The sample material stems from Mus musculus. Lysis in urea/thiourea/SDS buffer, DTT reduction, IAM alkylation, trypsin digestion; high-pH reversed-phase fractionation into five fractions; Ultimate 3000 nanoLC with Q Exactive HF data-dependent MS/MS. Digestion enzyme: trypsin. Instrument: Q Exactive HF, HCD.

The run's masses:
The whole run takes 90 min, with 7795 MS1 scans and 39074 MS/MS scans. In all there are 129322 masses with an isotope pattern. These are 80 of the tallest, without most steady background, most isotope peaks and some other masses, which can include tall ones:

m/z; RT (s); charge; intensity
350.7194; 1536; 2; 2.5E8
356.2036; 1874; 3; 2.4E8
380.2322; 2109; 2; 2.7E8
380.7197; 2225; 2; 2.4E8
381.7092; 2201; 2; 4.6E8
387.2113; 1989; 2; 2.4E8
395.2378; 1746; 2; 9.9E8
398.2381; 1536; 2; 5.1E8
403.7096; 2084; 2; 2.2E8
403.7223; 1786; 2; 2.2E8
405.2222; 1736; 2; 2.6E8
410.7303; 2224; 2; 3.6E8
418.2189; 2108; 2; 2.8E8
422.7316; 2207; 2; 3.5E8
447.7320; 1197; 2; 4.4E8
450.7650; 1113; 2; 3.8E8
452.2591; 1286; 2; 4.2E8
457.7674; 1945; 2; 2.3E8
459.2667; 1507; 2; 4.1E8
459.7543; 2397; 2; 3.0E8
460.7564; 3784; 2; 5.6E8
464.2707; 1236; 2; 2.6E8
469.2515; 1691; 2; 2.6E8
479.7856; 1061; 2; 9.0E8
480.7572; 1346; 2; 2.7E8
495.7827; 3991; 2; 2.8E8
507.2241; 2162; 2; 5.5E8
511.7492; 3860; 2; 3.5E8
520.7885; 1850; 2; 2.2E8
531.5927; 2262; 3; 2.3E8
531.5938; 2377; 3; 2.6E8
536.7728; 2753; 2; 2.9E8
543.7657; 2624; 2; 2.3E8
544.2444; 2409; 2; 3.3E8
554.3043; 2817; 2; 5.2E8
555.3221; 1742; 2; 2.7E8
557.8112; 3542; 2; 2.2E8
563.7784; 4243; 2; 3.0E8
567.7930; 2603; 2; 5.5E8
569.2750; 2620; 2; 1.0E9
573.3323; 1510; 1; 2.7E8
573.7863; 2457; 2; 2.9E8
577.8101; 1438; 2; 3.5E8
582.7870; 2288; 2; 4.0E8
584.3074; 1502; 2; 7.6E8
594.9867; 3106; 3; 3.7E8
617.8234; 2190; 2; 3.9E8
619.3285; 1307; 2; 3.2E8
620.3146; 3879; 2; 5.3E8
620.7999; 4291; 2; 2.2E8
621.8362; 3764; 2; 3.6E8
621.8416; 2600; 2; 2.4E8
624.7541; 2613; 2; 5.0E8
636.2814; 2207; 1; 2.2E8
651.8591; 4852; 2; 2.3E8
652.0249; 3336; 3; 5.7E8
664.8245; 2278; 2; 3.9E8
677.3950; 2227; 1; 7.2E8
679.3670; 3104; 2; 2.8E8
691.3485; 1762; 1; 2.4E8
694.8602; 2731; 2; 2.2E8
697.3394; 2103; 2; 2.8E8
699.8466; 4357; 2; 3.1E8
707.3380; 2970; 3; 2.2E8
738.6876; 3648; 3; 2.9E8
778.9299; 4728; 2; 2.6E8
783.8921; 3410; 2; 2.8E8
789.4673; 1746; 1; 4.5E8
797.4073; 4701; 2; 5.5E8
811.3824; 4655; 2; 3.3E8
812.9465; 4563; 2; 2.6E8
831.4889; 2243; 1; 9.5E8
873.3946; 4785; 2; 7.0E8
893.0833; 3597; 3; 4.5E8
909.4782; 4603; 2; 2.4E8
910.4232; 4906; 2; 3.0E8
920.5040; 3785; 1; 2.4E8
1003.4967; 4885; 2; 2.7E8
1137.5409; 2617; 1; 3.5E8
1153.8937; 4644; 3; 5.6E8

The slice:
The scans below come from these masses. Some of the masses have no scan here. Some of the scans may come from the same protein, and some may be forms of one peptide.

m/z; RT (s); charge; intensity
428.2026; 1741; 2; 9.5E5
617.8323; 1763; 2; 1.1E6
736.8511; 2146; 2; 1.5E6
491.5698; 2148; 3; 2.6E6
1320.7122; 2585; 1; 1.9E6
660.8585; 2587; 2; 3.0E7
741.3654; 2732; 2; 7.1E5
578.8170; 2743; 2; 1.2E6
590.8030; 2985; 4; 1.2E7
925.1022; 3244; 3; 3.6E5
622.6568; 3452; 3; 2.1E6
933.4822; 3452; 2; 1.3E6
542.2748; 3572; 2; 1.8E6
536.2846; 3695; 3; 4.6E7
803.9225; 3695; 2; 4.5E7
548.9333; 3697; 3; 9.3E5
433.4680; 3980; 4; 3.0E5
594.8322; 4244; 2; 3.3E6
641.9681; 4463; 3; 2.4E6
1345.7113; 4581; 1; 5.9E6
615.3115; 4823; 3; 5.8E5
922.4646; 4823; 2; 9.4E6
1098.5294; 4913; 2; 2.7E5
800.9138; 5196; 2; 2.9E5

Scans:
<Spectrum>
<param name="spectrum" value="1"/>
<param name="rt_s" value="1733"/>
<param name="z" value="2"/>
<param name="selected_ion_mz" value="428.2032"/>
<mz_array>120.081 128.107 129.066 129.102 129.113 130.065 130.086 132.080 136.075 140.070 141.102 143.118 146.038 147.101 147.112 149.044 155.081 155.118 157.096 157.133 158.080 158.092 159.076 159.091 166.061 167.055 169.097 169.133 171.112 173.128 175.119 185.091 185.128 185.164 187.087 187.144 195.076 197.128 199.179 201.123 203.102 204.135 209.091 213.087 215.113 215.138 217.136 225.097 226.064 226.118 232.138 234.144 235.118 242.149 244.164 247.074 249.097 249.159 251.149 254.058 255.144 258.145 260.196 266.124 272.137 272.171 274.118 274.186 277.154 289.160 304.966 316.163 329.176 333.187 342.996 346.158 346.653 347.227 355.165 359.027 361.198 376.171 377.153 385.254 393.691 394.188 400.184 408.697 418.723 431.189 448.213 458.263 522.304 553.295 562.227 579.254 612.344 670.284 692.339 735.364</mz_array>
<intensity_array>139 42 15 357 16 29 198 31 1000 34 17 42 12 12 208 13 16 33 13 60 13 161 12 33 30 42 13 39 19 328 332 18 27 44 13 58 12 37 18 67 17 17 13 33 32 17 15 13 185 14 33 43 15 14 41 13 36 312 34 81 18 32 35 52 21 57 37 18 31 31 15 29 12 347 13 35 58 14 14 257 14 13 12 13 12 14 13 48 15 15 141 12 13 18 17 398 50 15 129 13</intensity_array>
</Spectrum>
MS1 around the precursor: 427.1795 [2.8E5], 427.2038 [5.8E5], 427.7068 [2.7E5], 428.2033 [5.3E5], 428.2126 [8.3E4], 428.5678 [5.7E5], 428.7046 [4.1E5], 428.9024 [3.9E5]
Sequence: YLMDTGR, probability 0.99
From: EH domain-binding protein 1 (Ehbp1, Q69ZW3)
What each peak is: 129.113 R immonium, 136.075 Y immonium, 158.092 y1-NH3, 159.076 internal-TG, 175.119 y1, 215.113 y2-NH3, 232.138 y2, 247.074 internal-MD, 249.159 a2, 277.154 b2, 316.163 y3-NH3, 333.187 y3, 431.189 y4-NH3, 448.213 y4, 562.227 y5-NH3, 579.254 y5, 692.339 y6

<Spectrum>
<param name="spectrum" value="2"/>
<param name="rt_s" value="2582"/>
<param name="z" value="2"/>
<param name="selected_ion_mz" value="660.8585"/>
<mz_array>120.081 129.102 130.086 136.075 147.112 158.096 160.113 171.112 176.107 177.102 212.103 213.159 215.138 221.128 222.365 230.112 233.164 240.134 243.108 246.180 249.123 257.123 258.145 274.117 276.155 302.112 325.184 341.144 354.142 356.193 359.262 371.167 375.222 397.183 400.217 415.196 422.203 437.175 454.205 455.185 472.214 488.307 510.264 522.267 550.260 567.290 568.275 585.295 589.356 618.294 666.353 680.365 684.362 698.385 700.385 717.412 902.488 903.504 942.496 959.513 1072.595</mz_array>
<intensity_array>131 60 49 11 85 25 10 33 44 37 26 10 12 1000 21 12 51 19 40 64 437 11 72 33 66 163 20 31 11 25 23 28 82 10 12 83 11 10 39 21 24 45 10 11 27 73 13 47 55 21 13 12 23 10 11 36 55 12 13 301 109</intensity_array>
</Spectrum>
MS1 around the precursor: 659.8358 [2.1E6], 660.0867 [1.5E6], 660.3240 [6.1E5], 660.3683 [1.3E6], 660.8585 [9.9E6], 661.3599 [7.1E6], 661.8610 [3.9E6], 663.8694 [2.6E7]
Sequence: TFIGGQQTIVEK, probability 0.99
From: X-linked lymphocyte-regulated 5B (Xlr5b, A2BI50)
What each peak is: 120.081 F immonium, 129.102 y1-H2O, 130.086 y1-NH3, 147.112 y1, 171.112 internal-IG, 212.103 internal-QT-H2O, 213.159 internal-IV, 215.138 internal-TI, 221.128 a2, 230.112 internal-QT, 243.108 internal-GGQ, 249.123 b2, 257.123 internal-QQ, 258.145 y2-H2O, 276.155 y2, 356.193 internal-IGGQ, 371.167 internal-GGQQ, 375.222 y3, 488.307 y4, 589.356 y5, 700.385 y6-NH3, 717.412 y6, 902.488 y8, 959.513 y9, 1072.595 y10

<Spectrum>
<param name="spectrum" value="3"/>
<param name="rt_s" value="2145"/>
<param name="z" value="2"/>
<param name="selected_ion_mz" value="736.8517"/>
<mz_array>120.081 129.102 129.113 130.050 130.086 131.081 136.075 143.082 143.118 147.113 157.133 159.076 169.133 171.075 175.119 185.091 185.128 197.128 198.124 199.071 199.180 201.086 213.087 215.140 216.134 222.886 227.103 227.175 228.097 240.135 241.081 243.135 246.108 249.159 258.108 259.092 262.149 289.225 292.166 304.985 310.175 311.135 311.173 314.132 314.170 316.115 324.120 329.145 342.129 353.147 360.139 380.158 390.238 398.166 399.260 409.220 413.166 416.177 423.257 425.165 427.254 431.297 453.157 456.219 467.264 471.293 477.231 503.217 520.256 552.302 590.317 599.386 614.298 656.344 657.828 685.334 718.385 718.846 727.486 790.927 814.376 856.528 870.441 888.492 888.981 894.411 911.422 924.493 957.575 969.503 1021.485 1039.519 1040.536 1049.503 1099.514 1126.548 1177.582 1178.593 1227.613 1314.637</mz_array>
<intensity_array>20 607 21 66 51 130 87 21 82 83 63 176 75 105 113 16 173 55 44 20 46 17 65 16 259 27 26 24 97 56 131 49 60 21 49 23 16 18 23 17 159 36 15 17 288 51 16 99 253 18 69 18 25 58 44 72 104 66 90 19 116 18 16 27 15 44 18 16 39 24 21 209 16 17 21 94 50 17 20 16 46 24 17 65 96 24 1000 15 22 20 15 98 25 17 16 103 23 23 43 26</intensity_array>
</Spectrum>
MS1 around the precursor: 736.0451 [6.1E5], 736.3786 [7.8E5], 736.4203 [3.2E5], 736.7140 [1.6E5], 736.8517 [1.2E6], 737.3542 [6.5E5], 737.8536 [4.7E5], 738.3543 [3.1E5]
Sequence: SASTSKPEFEFSR, probability 0.99
From: Selenocysteine insertion sequence-binding protein 2 (Secisbp2, Q3U1C4)
What each peak is: 120.081 F immonium, 129.113 R immonium, 131.081 a2, 159.076 b2, 175.119 y1, 228.097 b3-H2O, 246.108 b3, 262.149 y2, 329.145 b4-H2O, 409.220 y3, 416.177 b5-H2O, 456.219 y7(2+), 503.217 internal-PEFE, 520.256 y8(2+), 614.298 y10(2+), 657.828 y11(2+), 685.334 y5, 814.376 y6, 894.411 y7-NH3, 911.422 y7, 1039.519 y8, 1126.548 y9, 1227.613 y10, 1314.637 y11

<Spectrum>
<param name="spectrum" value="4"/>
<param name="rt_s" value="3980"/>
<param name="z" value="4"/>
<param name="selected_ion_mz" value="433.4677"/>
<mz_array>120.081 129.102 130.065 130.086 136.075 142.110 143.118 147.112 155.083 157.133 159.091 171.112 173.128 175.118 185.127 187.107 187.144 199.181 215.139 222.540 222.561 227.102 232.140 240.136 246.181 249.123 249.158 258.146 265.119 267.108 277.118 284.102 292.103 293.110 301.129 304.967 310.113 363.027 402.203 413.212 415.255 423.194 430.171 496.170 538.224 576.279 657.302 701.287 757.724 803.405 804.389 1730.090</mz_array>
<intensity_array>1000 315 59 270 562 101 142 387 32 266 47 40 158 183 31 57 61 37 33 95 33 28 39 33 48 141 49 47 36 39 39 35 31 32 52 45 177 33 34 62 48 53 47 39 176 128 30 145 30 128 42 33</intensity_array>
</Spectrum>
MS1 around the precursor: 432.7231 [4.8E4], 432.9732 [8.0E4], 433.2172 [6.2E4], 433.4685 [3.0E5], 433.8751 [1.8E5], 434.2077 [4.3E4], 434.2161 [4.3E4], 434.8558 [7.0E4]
Sequence: DGHLDYLIGGLYHEK selected as M+1, probability 0.99
From: WD repeat-containing protein 89 (Wdr89, Q9D0R9)
What each peak is: 129.102 y1-H2O, 130.086 y1-NH3, 136.075 Y immonium, 147.112 y1, 258.146 y2-H2O, 292.103 b3-H2O, 310.113 b3, 402.203 y7(2+), 413.212 y3, 423.194 b4, 430.171 internal-YHE, 538.224 b5, 576.279 y4, 701.287 b6, 803.405 y7

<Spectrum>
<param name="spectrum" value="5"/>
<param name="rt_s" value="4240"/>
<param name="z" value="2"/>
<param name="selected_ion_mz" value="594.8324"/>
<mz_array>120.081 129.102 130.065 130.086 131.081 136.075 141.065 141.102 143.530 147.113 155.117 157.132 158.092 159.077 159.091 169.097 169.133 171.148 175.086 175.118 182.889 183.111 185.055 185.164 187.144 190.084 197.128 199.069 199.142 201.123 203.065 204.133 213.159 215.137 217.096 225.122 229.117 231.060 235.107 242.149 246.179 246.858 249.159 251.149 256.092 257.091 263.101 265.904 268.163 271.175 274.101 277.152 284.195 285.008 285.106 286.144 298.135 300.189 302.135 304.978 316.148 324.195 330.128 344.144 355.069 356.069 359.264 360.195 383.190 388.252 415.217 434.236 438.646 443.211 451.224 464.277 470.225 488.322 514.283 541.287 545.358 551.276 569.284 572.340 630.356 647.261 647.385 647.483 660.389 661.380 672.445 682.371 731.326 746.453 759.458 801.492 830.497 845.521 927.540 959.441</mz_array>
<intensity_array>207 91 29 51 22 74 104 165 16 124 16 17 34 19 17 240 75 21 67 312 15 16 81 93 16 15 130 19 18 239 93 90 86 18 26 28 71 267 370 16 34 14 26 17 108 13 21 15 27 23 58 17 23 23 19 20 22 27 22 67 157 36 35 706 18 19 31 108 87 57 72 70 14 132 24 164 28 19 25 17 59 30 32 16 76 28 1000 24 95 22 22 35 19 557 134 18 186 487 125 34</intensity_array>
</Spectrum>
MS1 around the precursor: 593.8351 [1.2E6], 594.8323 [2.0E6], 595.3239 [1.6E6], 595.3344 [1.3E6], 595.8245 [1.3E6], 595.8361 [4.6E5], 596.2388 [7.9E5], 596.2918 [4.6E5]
Sequence: DDIVVPVYLR, probability 0.99
From: Ubiquitin carboxyl-terminal hydrolase 11 (Usp11, Q99K46)
What each peak is: 136.075 Y immonium, 158.092 y1-NH3, 169.133 internal-VP-CO, 171.148 internal-VV-CO, 175.118 y1, 185.164 internal-IV-CO, 197.128 internal-VP, 199.142 internal-VV, 201.123 internal-DI-CO, 203.065 a2, 213.159 internal-IV, 229.117 internal-DI, 231.060 b2, 249.159 internal-YL-CO, 271.175 y2-NH3, 277.152 internal-YL, 316.148 a3, 324.195 y5(2+), 344.144 b3, 415.217 a4, 434.236 y3-NH3, 443.211 b4, 630.356 y5-NH3, 647.385 y5, 746.453 y6, 845.521 y7

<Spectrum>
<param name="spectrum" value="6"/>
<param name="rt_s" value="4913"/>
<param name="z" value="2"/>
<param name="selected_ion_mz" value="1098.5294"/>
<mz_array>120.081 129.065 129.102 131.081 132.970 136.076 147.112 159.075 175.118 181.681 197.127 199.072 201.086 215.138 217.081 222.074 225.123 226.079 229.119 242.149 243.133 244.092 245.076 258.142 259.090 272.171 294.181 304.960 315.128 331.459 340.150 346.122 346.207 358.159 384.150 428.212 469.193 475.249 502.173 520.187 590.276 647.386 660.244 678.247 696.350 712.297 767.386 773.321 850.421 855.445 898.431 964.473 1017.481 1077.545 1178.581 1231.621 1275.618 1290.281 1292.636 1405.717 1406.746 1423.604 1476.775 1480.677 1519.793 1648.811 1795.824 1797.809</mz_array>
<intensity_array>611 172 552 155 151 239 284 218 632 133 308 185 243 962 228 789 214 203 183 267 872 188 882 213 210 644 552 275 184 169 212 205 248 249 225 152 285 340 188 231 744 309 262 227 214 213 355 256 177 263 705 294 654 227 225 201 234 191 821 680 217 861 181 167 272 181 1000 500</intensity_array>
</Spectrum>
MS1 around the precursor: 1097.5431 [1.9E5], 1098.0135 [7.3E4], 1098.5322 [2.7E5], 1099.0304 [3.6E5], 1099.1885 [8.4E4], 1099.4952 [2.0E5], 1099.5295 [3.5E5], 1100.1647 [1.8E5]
Sequence: SASSSEELINTLNFLDEAQK, probability 0.99
From: EH domain-binding protein 1 (Ehbp1, Q69ZW3)
What each peak is: 120.081 F immonium, 129.102 y1-H2O, 131.081 a2, 147.112 y1, 159.075 b2, 258.142 y2-NH3, 315.128 b4-H2O, 340.150 internal-LDE-H2O, 346.122 internal-SEE, 346.207 y3, 358.159 internal-LDE, 475.249 y4, 590.276 y5, 660.244 b7-H2O, 678.247 b7, 773.321 b8-H2O, 850.421 y7, 964.473 y8, 1077.545 y9, 1178.581 y10, 1275.618 y11-NH3, 1292.636 y11, 1405.717 y12

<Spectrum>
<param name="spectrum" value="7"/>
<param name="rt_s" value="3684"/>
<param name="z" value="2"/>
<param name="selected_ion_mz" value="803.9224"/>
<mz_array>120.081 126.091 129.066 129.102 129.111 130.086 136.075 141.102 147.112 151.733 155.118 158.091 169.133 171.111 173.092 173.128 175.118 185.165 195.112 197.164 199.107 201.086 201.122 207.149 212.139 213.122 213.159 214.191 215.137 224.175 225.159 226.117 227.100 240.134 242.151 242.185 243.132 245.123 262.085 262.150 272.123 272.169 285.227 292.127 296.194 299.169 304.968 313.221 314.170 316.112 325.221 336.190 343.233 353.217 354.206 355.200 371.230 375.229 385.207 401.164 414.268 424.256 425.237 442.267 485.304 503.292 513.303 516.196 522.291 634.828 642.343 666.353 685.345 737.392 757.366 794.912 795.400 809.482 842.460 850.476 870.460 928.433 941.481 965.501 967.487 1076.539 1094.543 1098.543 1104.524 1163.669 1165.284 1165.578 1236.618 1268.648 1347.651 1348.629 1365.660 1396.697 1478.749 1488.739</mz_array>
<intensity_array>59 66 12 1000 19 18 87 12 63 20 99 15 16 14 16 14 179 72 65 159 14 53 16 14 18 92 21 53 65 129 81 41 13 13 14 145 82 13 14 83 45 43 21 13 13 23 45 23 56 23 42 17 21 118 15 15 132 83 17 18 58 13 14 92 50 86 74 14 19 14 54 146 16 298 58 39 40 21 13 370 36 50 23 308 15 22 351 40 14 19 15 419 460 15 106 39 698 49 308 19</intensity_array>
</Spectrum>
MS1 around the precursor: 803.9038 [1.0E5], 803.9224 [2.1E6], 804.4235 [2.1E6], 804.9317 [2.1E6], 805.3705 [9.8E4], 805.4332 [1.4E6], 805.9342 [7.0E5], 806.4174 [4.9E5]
Sequence: KLEAAEDIAYQLSR, probability 0.99
From: Prohibitin 1 (Phb1, P67778)
What each peak is: 129.111 R immonium, 136.075 Y immonium, 158.091 y1-NH3, 173.092 internal-EA-CO, 173.128 internal-LS-CO, 175.118 y1, 201.086 internal-EA, 201.122 internal-LS, 214.191 a2, 215.137 internal-LE-CO, 224.175 b2-H2O, 225.159 b2-NH3, 242.151 internal-QL, 242.185 b2, 243.132 internal-LE, 245.123 y2-NH3, 262.150 y2, 272.123 internal-EAA, 292.127 internal-YQ, 314.170 internal-LEA, 316.112 internal-AED, 343.233 a3, 353.217 b3-H2O, 354.206 b3-NH3, 371.230 b3, 375.229 y3, 385.207 internal-LEAA, 401.164 internal-EAAE, 414.268 a4, 424.256 b4-H2O, 425.237 b4-NH3, 442.267 b4, 485.304 a5, 503.292 y4, 513.303 b5, 642.343 b6, 666.353 y5, 737.392 y6, 757.366 b7, 794.912 precursor-H2O(2+), 795.400 precursor-NH3(2+), 842.460 a8, 850.476 y7, 870.460 b8, 941.481 b9, 965.501 y8, 1076.539 y9-H2O, 1094.543 y9, 1165.578 y10, 1236.618 y11, 1347.651 y12-H2O, 1348.629 y12-NH3, 1365.660 y12, 1478.749 y13

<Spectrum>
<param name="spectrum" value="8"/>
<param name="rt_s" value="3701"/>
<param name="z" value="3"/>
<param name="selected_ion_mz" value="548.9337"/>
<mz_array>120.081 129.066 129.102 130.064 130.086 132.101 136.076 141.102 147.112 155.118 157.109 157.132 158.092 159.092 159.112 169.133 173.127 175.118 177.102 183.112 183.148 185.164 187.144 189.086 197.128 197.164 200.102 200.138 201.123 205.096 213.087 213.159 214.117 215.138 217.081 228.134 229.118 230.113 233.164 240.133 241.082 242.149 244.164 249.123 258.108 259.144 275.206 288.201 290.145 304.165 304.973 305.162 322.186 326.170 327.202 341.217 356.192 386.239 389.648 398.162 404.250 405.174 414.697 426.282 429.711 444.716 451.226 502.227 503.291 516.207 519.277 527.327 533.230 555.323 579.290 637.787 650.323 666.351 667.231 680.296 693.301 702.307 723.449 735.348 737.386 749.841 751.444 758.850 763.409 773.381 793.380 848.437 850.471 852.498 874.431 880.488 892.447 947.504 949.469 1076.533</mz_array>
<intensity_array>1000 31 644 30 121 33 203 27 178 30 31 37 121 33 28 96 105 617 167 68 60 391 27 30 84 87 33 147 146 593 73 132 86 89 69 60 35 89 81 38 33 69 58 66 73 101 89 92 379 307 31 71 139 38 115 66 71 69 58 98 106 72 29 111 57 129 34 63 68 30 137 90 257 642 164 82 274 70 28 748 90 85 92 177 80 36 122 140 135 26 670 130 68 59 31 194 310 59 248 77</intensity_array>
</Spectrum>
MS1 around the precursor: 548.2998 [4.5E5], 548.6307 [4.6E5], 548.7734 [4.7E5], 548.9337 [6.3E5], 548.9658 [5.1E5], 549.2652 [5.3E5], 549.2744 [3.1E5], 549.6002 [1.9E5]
Sequence: KLEAAEDIAYQLSR + a calcium ion in place of two protons (+37.947 Da) (site open), probability 0.40
From: Prohibitin 1 (Phb1, P67778), if the peptide is right
What each peak is: 136.076 Y immonium, 157.109 y1-H2O, 158.092 y1-NH3, 175.118 y1, 389.648 b7-NH3(2+), 398.162 b7(2+), 502.227 y8(2+), 503.291 y4, 637.787 y11(2+), 666.351 y5, 693.301 y12-H2O(2+), 702.307 y12(2+), 737.386 y6, 749.841 y13-H2O(2+), 758.850 y13(2+), 850.471 y7

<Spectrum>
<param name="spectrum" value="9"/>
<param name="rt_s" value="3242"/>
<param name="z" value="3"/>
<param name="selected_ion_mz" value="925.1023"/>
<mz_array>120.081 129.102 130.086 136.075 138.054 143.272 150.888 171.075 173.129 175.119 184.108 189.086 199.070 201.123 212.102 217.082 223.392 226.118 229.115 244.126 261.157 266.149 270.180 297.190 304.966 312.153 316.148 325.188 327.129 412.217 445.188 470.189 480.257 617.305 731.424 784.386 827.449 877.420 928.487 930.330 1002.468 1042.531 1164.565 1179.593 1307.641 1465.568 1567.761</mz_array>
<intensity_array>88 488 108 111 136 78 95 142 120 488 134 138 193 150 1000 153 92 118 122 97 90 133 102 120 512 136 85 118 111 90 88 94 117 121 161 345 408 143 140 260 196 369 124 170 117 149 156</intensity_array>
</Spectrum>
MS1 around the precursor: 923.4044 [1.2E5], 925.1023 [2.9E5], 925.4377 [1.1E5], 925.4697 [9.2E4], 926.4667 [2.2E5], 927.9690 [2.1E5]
Sequence: ESLDPNISYGEPYQHNTPLHYAAR selected as M+1, probability 0.99
From: Ankyrin repeat and IBR domain-containing protein 1 (Ankib1, Q6ZPS6)
What each peak is: 136.075 Y immonium, 173.129 internal-SL-CO, 175.119 y1, 184.108 internal-PN-CO, 189.086 a2, 199.070 b2-H2O, 201.123 internal-SL, 212.102 internal-PN, 217.082 b2, 229.115 internal-LD, 312.153 b3-H2O, 316.148 internal-SLD, 327.129 internal-DPN, 412.217 internal-PNIS, 445.188 b4, 480.257 y4, 617.305 y5, 784.386 y13(2+), 827.449 y7, 877.420 y15(2+), 928.487 y8, 1002.468 y17(2+), 1042.531 y9, 1164.565 y20(2+), 1179.593 y10, 1307.641 y11, 1567.761 y13

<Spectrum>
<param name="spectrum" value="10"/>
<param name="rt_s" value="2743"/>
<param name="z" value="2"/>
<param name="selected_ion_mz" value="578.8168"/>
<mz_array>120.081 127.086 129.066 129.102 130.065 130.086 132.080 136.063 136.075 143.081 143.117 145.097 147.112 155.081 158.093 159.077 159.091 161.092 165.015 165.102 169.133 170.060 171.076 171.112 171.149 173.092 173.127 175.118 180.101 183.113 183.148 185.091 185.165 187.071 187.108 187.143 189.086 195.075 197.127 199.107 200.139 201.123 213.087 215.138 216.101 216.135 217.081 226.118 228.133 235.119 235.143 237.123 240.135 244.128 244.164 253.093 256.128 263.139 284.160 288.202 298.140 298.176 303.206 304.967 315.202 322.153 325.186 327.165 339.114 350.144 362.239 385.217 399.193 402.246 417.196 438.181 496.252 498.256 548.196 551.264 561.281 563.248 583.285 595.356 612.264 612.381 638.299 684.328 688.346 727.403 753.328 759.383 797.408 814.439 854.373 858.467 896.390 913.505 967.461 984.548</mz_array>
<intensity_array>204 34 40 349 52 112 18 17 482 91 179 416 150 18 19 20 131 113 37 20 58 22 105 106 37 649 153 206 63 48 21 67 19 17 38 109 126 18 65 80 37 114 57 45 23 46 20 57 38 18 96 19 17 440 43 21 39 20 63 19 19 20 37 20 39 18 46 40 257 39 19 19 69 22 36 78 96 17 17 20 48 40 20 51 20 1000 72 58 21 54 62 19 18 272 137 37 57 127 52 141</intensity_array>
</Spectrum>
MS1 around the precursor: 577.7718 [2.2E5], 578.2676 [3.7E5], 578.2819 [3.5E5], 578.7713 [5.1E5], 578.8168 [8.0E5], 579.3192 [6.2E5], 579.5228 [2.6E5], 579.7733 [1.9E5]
Sequence: TAAVSDPINLR, probability 0.99
From: Protein DOP1B (Dop1b, Q3UHQ6)
What each peak is: 143.081 internal-AA, 143.117 internal-AV-CO, 145.097 a2, 155.081 b2-H2O, 158.093 y1-NH3, 171.112 internal-AV, 173.092 b2, 175.118 y1, 185.091 internal-DP-CO, 187.108 internal-VS, 200.139 internal-IN-CO, 213.087 internal-DP, 216.135 a3, 226.118 b3-H2O, 228.133 internal-IN, 244.128 b3, 288.202 y2, 325.186 b4-H2O, 385.217 y3-NH3, 402.246 y3, 595.356 y5-NH3, 612.381 y5, 727.403 y6, 797.408 y7-NH3, 814.439 y7, 913.505 y8, 984.548 y9

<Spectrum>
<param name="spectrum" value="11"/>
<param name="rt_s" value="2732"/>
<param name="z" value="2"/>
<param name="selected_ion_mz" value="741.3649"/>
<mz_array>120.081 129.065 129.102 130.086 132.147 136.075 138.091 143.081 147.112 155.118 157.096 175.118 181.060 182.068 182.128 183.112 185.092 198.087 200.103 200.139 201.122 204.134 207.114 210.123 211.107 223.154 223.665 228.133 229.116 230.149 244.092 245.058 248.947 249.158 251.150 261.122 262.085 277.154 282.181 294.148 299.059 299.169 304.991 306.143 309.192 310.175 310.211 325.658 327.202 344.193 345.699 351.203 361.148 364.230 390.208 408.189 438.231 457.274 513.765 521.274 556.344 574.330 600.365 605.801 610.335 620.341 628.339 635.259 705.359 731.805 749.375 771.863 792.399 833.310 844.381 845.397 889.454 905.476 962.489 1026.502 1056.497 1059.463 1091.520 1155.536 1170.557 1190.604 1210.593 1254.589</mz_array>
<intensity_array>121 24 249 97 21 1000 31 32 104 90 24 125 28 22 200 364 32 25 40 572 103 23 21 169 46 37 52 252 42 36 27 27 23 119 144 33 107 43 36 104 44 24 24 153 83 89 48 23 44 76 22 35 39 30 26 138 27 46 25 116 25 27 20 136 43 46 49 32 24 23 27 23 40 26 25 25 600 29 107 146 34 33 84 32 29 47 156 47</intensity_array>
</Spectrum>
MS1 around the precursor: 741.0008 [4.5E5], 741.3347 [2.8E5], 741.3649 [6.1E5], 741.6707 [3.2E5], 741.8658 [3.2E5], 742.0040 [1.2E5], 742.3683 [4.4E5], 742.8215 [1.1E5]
Sequence: QVVEGGYEVLNM(ox)K, probability 0.99
From: L-lactate dehydrogenase C chain (Ldhc, P00342)
What each peak is: 129.102 y1-H2O, 130.086 y1-NH3, 136.075 Y immonium, 147.112 y1, 200.139 a2, 201.122 internal-VE-CO, 210.123 b2-H2O, 211.107 b2-NH3, 228.133 b2, 229.116 internal-VE, 230.149 y2-CH4SO, 244.092 internal-EGG, 262.085 internal-NM(ox), 294.148 y2, 309.192 b3-H2O, 310.175 b3-NH3, 327.202 b3, 344.193 y3-CH4SO, 408.189 y3, 438.231 b4-H2O, 457.274 y4-CH4SO, 521.274 y4, 556.344 y5-CH4SO, 620.341 y5, 749.375 y6, 844.381 b8-H2O, 905.476 y8-CH4SO, 962.489 y9-CH4SO, 1026.502 y9, 1155.536 y10, 1170.557 b11-H2O, 1190.604 y11-CH4SO, 1254.589 y11

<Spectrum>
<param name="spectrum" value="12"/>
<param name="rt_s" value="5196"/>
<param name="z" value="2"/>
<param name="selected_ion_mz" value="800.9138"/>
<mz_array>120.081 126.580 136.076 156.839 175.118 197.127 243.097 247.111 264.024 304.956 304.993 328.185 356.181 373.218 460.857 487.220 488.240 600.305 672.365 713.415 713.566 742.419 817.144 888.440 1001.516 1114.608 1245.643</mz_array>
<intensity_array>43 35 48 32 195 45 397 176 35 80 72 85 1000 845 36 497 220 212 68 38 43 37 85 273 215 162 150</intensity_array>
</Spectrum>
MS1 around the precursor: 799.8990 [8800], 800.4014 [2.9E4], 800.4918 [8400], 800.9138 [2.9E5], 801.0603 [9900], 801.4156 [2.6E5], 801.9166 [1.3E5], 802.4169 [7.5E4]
Sequence: (ac)-AELMLLSEIADPTR, probability 0.99
From: Cyclic AMP-dependent transcription factor ATF-6 beta (Atf6b, O35451)
What each peak is: 175.118 y1, 243.097 b2, 328.185 a3, 356.181 b3, 373.218 y3, 487.220 b4, 488.240 y4, 600.305 b5, 672.365 y6, 888.440 y8, 1001.516 y9, 1114.608 y10, 1245.643 y11

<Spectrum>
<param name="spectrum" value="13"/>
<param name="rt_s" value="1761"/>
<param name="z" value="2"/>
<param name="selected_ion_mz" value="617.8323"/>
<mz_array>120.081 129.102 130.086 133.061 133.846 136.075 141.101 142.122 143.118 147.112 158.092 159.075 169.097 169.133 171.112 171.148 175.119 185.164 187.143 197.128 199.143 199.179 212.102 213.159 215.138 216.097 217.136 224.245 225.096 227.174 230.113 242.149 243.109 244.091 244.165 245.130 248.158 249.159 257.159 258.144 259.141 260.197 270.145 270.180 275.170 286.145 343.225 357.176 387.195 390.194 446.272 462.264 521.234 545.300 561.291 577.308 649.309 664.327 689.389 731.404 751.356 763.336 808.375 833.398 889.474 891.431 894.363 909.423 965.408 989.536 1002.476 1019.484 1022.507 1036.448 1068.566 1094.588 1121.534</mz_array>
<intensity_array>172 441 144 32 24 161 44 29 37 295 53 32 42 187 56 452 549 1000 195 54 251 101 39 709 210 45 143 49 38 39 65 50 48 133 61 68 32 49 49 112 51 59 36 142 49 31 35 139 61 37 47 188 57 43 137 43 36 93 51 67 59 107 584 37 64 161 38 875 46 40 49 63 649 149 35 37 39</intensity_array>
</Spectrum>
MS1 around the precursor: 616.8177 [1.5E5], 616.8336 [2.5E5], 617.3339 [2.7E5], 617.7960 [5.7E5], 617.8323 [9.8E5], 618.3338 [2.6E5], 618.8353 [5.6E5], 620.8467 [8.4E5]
Sequence: VIITGSSDSTVR, probability 0.99
From: F-box/WD repeat-containing protein 1A (Btrc, Q3ULA2)
What each peak is: 158.092 y1-NH3, 159.075 internal-TG, 175.119 y1, 185.164 a2, 187.143 internal-IT-CO, 197.128 internal-IT-H2O, 199.179 internal-II-CO, 213.159 b2, 215.138 internal-IT, 227.174 internal-II, 257.159 y2-NH3, 462.264 y4, 664.327 y6, 751.356 y7, 808.375 y8, 909.423 y9, 1022.507 y10

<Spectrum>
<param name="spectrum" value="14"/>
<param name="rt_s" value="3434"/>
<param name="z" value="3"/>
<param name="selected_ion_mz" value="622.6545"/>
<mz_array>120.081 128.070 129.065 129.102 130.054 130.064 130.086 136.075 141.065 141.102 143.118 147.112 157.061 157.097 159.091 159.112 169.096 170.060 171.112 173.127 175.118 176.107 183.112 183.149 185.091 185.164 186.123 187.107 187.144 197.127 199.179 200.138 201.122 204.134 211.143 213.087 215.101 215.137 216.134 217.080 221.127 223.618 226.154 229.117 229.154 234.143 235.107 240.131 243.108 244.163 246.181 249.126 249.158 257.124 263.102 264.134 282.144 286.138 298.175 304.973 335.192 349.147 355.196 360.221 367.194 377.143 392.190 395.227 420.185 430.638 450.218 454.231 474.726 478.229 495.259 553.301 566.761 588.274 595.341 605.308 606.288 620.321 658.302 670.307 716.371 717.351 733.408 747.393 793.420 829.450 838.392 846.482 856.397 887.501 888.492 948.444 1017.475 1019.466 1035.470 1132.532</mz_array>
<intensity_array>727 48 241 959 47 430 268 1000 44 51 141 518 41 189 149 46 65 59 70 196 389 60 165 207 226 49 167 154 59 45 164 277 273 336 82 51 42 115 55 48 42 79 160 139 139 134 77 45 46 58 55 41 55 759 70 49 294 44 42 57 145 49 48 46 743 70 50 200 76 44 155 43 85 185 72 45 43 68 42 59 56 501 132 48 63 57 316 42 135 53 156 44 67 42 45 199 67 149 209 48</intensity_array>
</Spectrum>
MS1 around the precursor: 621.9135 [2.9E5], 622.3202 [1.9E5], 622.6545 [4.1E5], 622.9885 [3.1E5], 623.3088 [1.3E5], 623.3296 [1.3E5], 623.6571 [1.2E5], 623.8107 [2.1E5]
Sequence: SSEPKEPTYLLGIDTSK selected as M+1, probability 0.99
From: WD repeat-containing protein 89 (Wdr89, Q9D0R9)
What each peak is: 129.102 y1-H2O, 130.086 y1-NH3, 136.075 Y immonium, 147.112 y1, 157.061 b2-H2O, 216.134 y2-H2O, 234.143 y2, 286.138 internal-GID, 335.192 y3, 355.196 internal-EPK, 450.218 y4, 620.321 y6, 658.302 b6, 716.371 y7-NH3, 733.408 y7, 838.392 b8-H2O, 846.482 y8, 856.397 b8, 1019.466 b9

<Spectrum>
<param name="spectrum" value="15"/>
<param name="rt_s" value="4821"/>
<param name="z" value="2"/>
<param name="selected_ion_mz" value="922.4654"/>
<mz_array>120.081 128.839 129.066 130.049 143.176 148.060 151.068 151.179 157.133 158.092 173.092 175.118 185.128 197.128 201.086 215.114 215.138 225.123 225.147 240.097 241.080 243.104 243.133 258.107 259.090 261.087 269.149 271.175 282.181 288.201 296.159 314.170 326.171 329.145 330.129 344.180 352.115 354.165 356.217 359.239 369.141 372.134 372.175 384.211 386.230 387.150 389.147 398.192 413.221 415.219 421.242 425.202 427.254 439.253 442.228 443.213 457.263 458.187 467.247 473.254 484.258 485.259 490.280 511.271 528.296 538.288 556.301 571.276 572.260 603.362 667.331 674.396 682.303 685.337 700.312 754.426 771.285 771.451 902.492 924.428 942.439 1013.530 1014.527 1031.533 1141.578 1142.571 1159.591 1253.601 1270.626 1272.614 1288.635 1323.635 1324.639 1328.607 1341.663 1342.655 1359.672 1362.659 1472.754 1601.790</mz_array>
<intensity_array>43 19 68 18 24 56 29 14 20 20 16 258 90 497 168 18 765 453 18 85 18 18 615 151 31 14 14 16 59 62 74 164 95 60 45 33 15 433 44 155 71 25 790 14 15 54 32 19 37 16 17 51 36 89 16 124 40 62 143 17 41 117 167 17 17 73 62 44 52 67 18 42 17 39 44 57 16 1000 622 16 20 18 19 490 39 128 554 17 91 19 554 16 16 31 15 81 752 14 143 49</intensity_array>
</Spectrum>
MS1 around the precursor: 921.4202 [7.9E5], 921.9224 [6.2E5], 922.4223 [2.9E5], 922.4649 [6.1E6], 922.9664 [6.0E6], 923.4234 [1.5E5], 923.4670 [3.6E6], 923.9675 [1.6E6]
Sequence: EIEIAEQEMPALMALR, probability 0.99
From: Putative adenosylhomocysteinase 3 (Ahcyl2, Q68FL4)
What each peak is: 157.133 internal-IA-CO, 158.092 y1-NH3, 173.092 internal-AE-CO, 175.118 y1, 185.128 internal-IA, 201.086 internal-AE, 215.138 a2, 225.123 b2-H2O, 240.097 internal-EQ-H2O, 243.133 b2, 258.107 internal-EQ, 261.087 internal-EM, 271.175 y2-NH3, 282.181 internal-PAL, 288.201 y2, 296.159 internal-EIA-H2O, 314.170 internal-EIA, 329.145 internal-AEQ, 344.180 a3, 354.165 b3-H2O, 356.217 internal-IEI, 359.239 y3, 369.141 internal-EQE-H2O, 372.175 b3, 387.150 internal-EQE, 389.147 internal-QEM, 413.221 internal-MPAL, 427.254 internal-IEIA, 442.228 internal-IAEQ, 443.213 internal-EIAE, 457.263 a4, 458.187 internal-AEQE, 467.247 b4-H2O, 473.254 y4-NH3, 484.258 internal-PALMA, 485.259 b4, 490.280 y4, 538.288 b5-H2O, 556.301 b5, 603.362 y5, 667.331 b6-H2O, 674.396 y6, 685.337 b6, 754.426 y7-NH3, 771.451 y7, 902.492 y8, 924.428 b8-H2O, 942.439 b8, 1013.530 y9-H2O, 1014.527 y9-H2O+i, 1031.533 y9, 1141.578 y10-H2O, 1142.571 y10-NH3, 1159.591 y10, 1270.626 y11-H2O, 1288.635 y11, 1341.663 y12-H2O, 1342.655 y12-NH3, 1359.672 y12, 1472.754 y13, 1601.790 y14

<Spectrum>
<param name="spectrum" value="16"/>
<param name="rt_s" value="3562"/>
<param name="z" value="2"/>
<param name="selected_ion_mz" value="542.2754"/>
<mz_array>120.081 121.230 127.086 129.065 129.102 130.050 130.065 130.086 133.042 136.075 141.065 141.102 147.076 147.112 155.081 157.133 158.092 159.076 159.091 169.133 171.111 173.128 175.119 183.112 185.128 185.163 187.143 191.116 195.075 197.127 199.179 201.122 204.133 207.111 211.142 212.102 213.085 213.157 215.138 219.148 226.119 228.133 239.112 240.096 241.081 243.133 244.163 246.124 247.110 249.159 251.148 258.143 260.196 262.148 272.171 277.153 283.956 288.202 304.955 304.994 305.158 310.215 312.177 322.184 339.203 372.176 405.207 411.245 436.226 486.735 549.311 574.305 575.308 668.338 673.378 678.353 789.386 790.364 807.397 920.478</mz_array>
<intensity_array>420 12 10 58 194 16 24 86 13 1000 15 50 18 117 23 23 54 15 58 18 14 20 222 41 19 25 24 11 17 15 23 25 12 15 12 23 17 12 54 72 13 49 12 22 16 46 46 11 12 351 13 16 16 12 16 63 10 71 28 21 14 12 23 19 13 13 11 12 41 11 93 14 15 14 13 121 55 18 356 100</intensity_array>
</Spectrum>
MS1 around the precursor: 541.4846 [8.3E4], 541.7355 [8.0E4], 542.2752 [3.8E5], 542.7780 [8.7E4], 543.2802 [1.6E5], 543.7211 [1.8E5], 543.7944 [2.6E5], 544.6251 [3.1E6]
Sequence: YLEELNFR, probability 0.99
From: Ubiquitin carboxyl-terminal hydrolase 11 (Usp11, Q99K46)
What each peak is: 120.081 F immonium, 136.075 Y immonium, 158.092 y1-NH3, 175.119 y1, 215.138 internal-LE-CO, 228.133 internal-LN, 243.133 internal-LE, 249.159 a2, 277.153 b2, 305.158 y2-NH3, 322.184 y2, 372.176 internal-LEE, 436.226 y3, 549.311 y4, 678.353 y5, 789.386 y6-H2O, 790.364 y6-NH3, 807.397 y6, 920.478 y7

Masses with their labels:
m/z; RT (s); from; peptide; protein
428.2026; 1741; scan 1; YLMDTGR; Ehbp1
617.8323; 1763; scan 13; VIITGSSDSTVR; Btrc
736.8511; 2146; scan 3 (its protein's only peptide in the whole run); SASTSKPEFEFSR; Secisbp2 (rests on one peptide)
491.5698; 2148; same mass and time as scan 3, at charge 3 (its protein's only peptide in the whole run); SASTSKPEFEFSR; Secisbp2 (rests on one peptide)
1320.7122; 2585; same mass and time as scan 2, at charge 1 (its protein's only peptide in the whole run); TFIGGQQTIVEK; Xlr5b (rests on one peptide)
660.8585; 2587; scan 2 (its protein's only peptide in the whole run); TFIGGQQTIVEK; Xlr5b (rests on one peptide)
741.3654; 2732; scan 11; QVVEGGYEVLNM(ox)K; Ldhc
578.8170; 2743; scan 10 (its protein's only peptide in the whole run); TAAVSDPINLR; Dop1b (rests on one peptide)
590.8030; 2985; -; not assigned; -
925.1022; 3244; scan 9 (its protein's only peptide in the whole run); ESLDPNISYGEPYQHNTPLHYAAR selected as M+1; Ankib1 (rests on one peptide)
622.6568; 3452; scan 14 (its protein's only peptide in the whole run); SSEPKEPTYLLGIDTSK selected as M+1; Wdr89 (rests on one peptide)
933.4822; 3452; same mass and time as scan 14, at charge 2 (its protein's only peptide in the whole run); SSEPKEPTYLLGIDTSK selected as M+1; Wdr89 (rests on one peptide)
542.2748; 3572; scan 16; YLEELNFR; Usp11
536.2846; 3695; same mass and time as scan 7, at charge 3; KLEAAEDIAYQLSR; Phb1
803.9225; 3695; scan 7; KLEAAEDIAYQLSR; Phb1
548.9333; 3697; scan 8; KLEAAEDIAYQLSR and a calcium ion in place of two protons (+37.947 Da), position not fixed by the fragments (only a guess); Phb1, if the peptide is right
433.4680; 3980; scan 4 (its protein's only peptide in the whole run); DGHLDYLIGGLYHEK selected as M+1; Wdr89 (rests on one peptide)
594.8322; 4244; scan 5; DDIVVPVYLR; Usp11
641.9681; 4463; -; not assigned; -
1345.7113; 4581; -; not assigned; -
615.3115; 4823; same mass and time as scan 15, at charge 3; EIEIAEQEMPALMALR; Ahcyl2
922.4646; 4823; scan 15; EIEIAEQEMPALMALR; Ahcyl2
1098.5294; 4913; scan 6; SASSSEELINTLNFLDEAQK; Ehbp1
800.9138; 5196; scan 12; (ac)-AELMLLSEIADPTR; Atf6b

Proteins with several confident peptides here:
- Scans 1 and 6: 2 peptides of EH domain-binding protein 1 (Ehbp1, Q69ZW3). These scans cover residues 241-260 and 1101-1107 of its 1231 residues.
- Scans 4 and 14: 2 peptides of WD repeat-containing protein 89 (Wdr89, Q9D0R9). These scans cover residues 17-33 and 270-284 of its 386 residues.
- Scans 5 and 16: 2 peptides of Ubiquitin carboxyl-terminal hydrolase 11 (Usp11, Q99K46). These scans cover residues 290-297 and 534-543 of its 921 residues.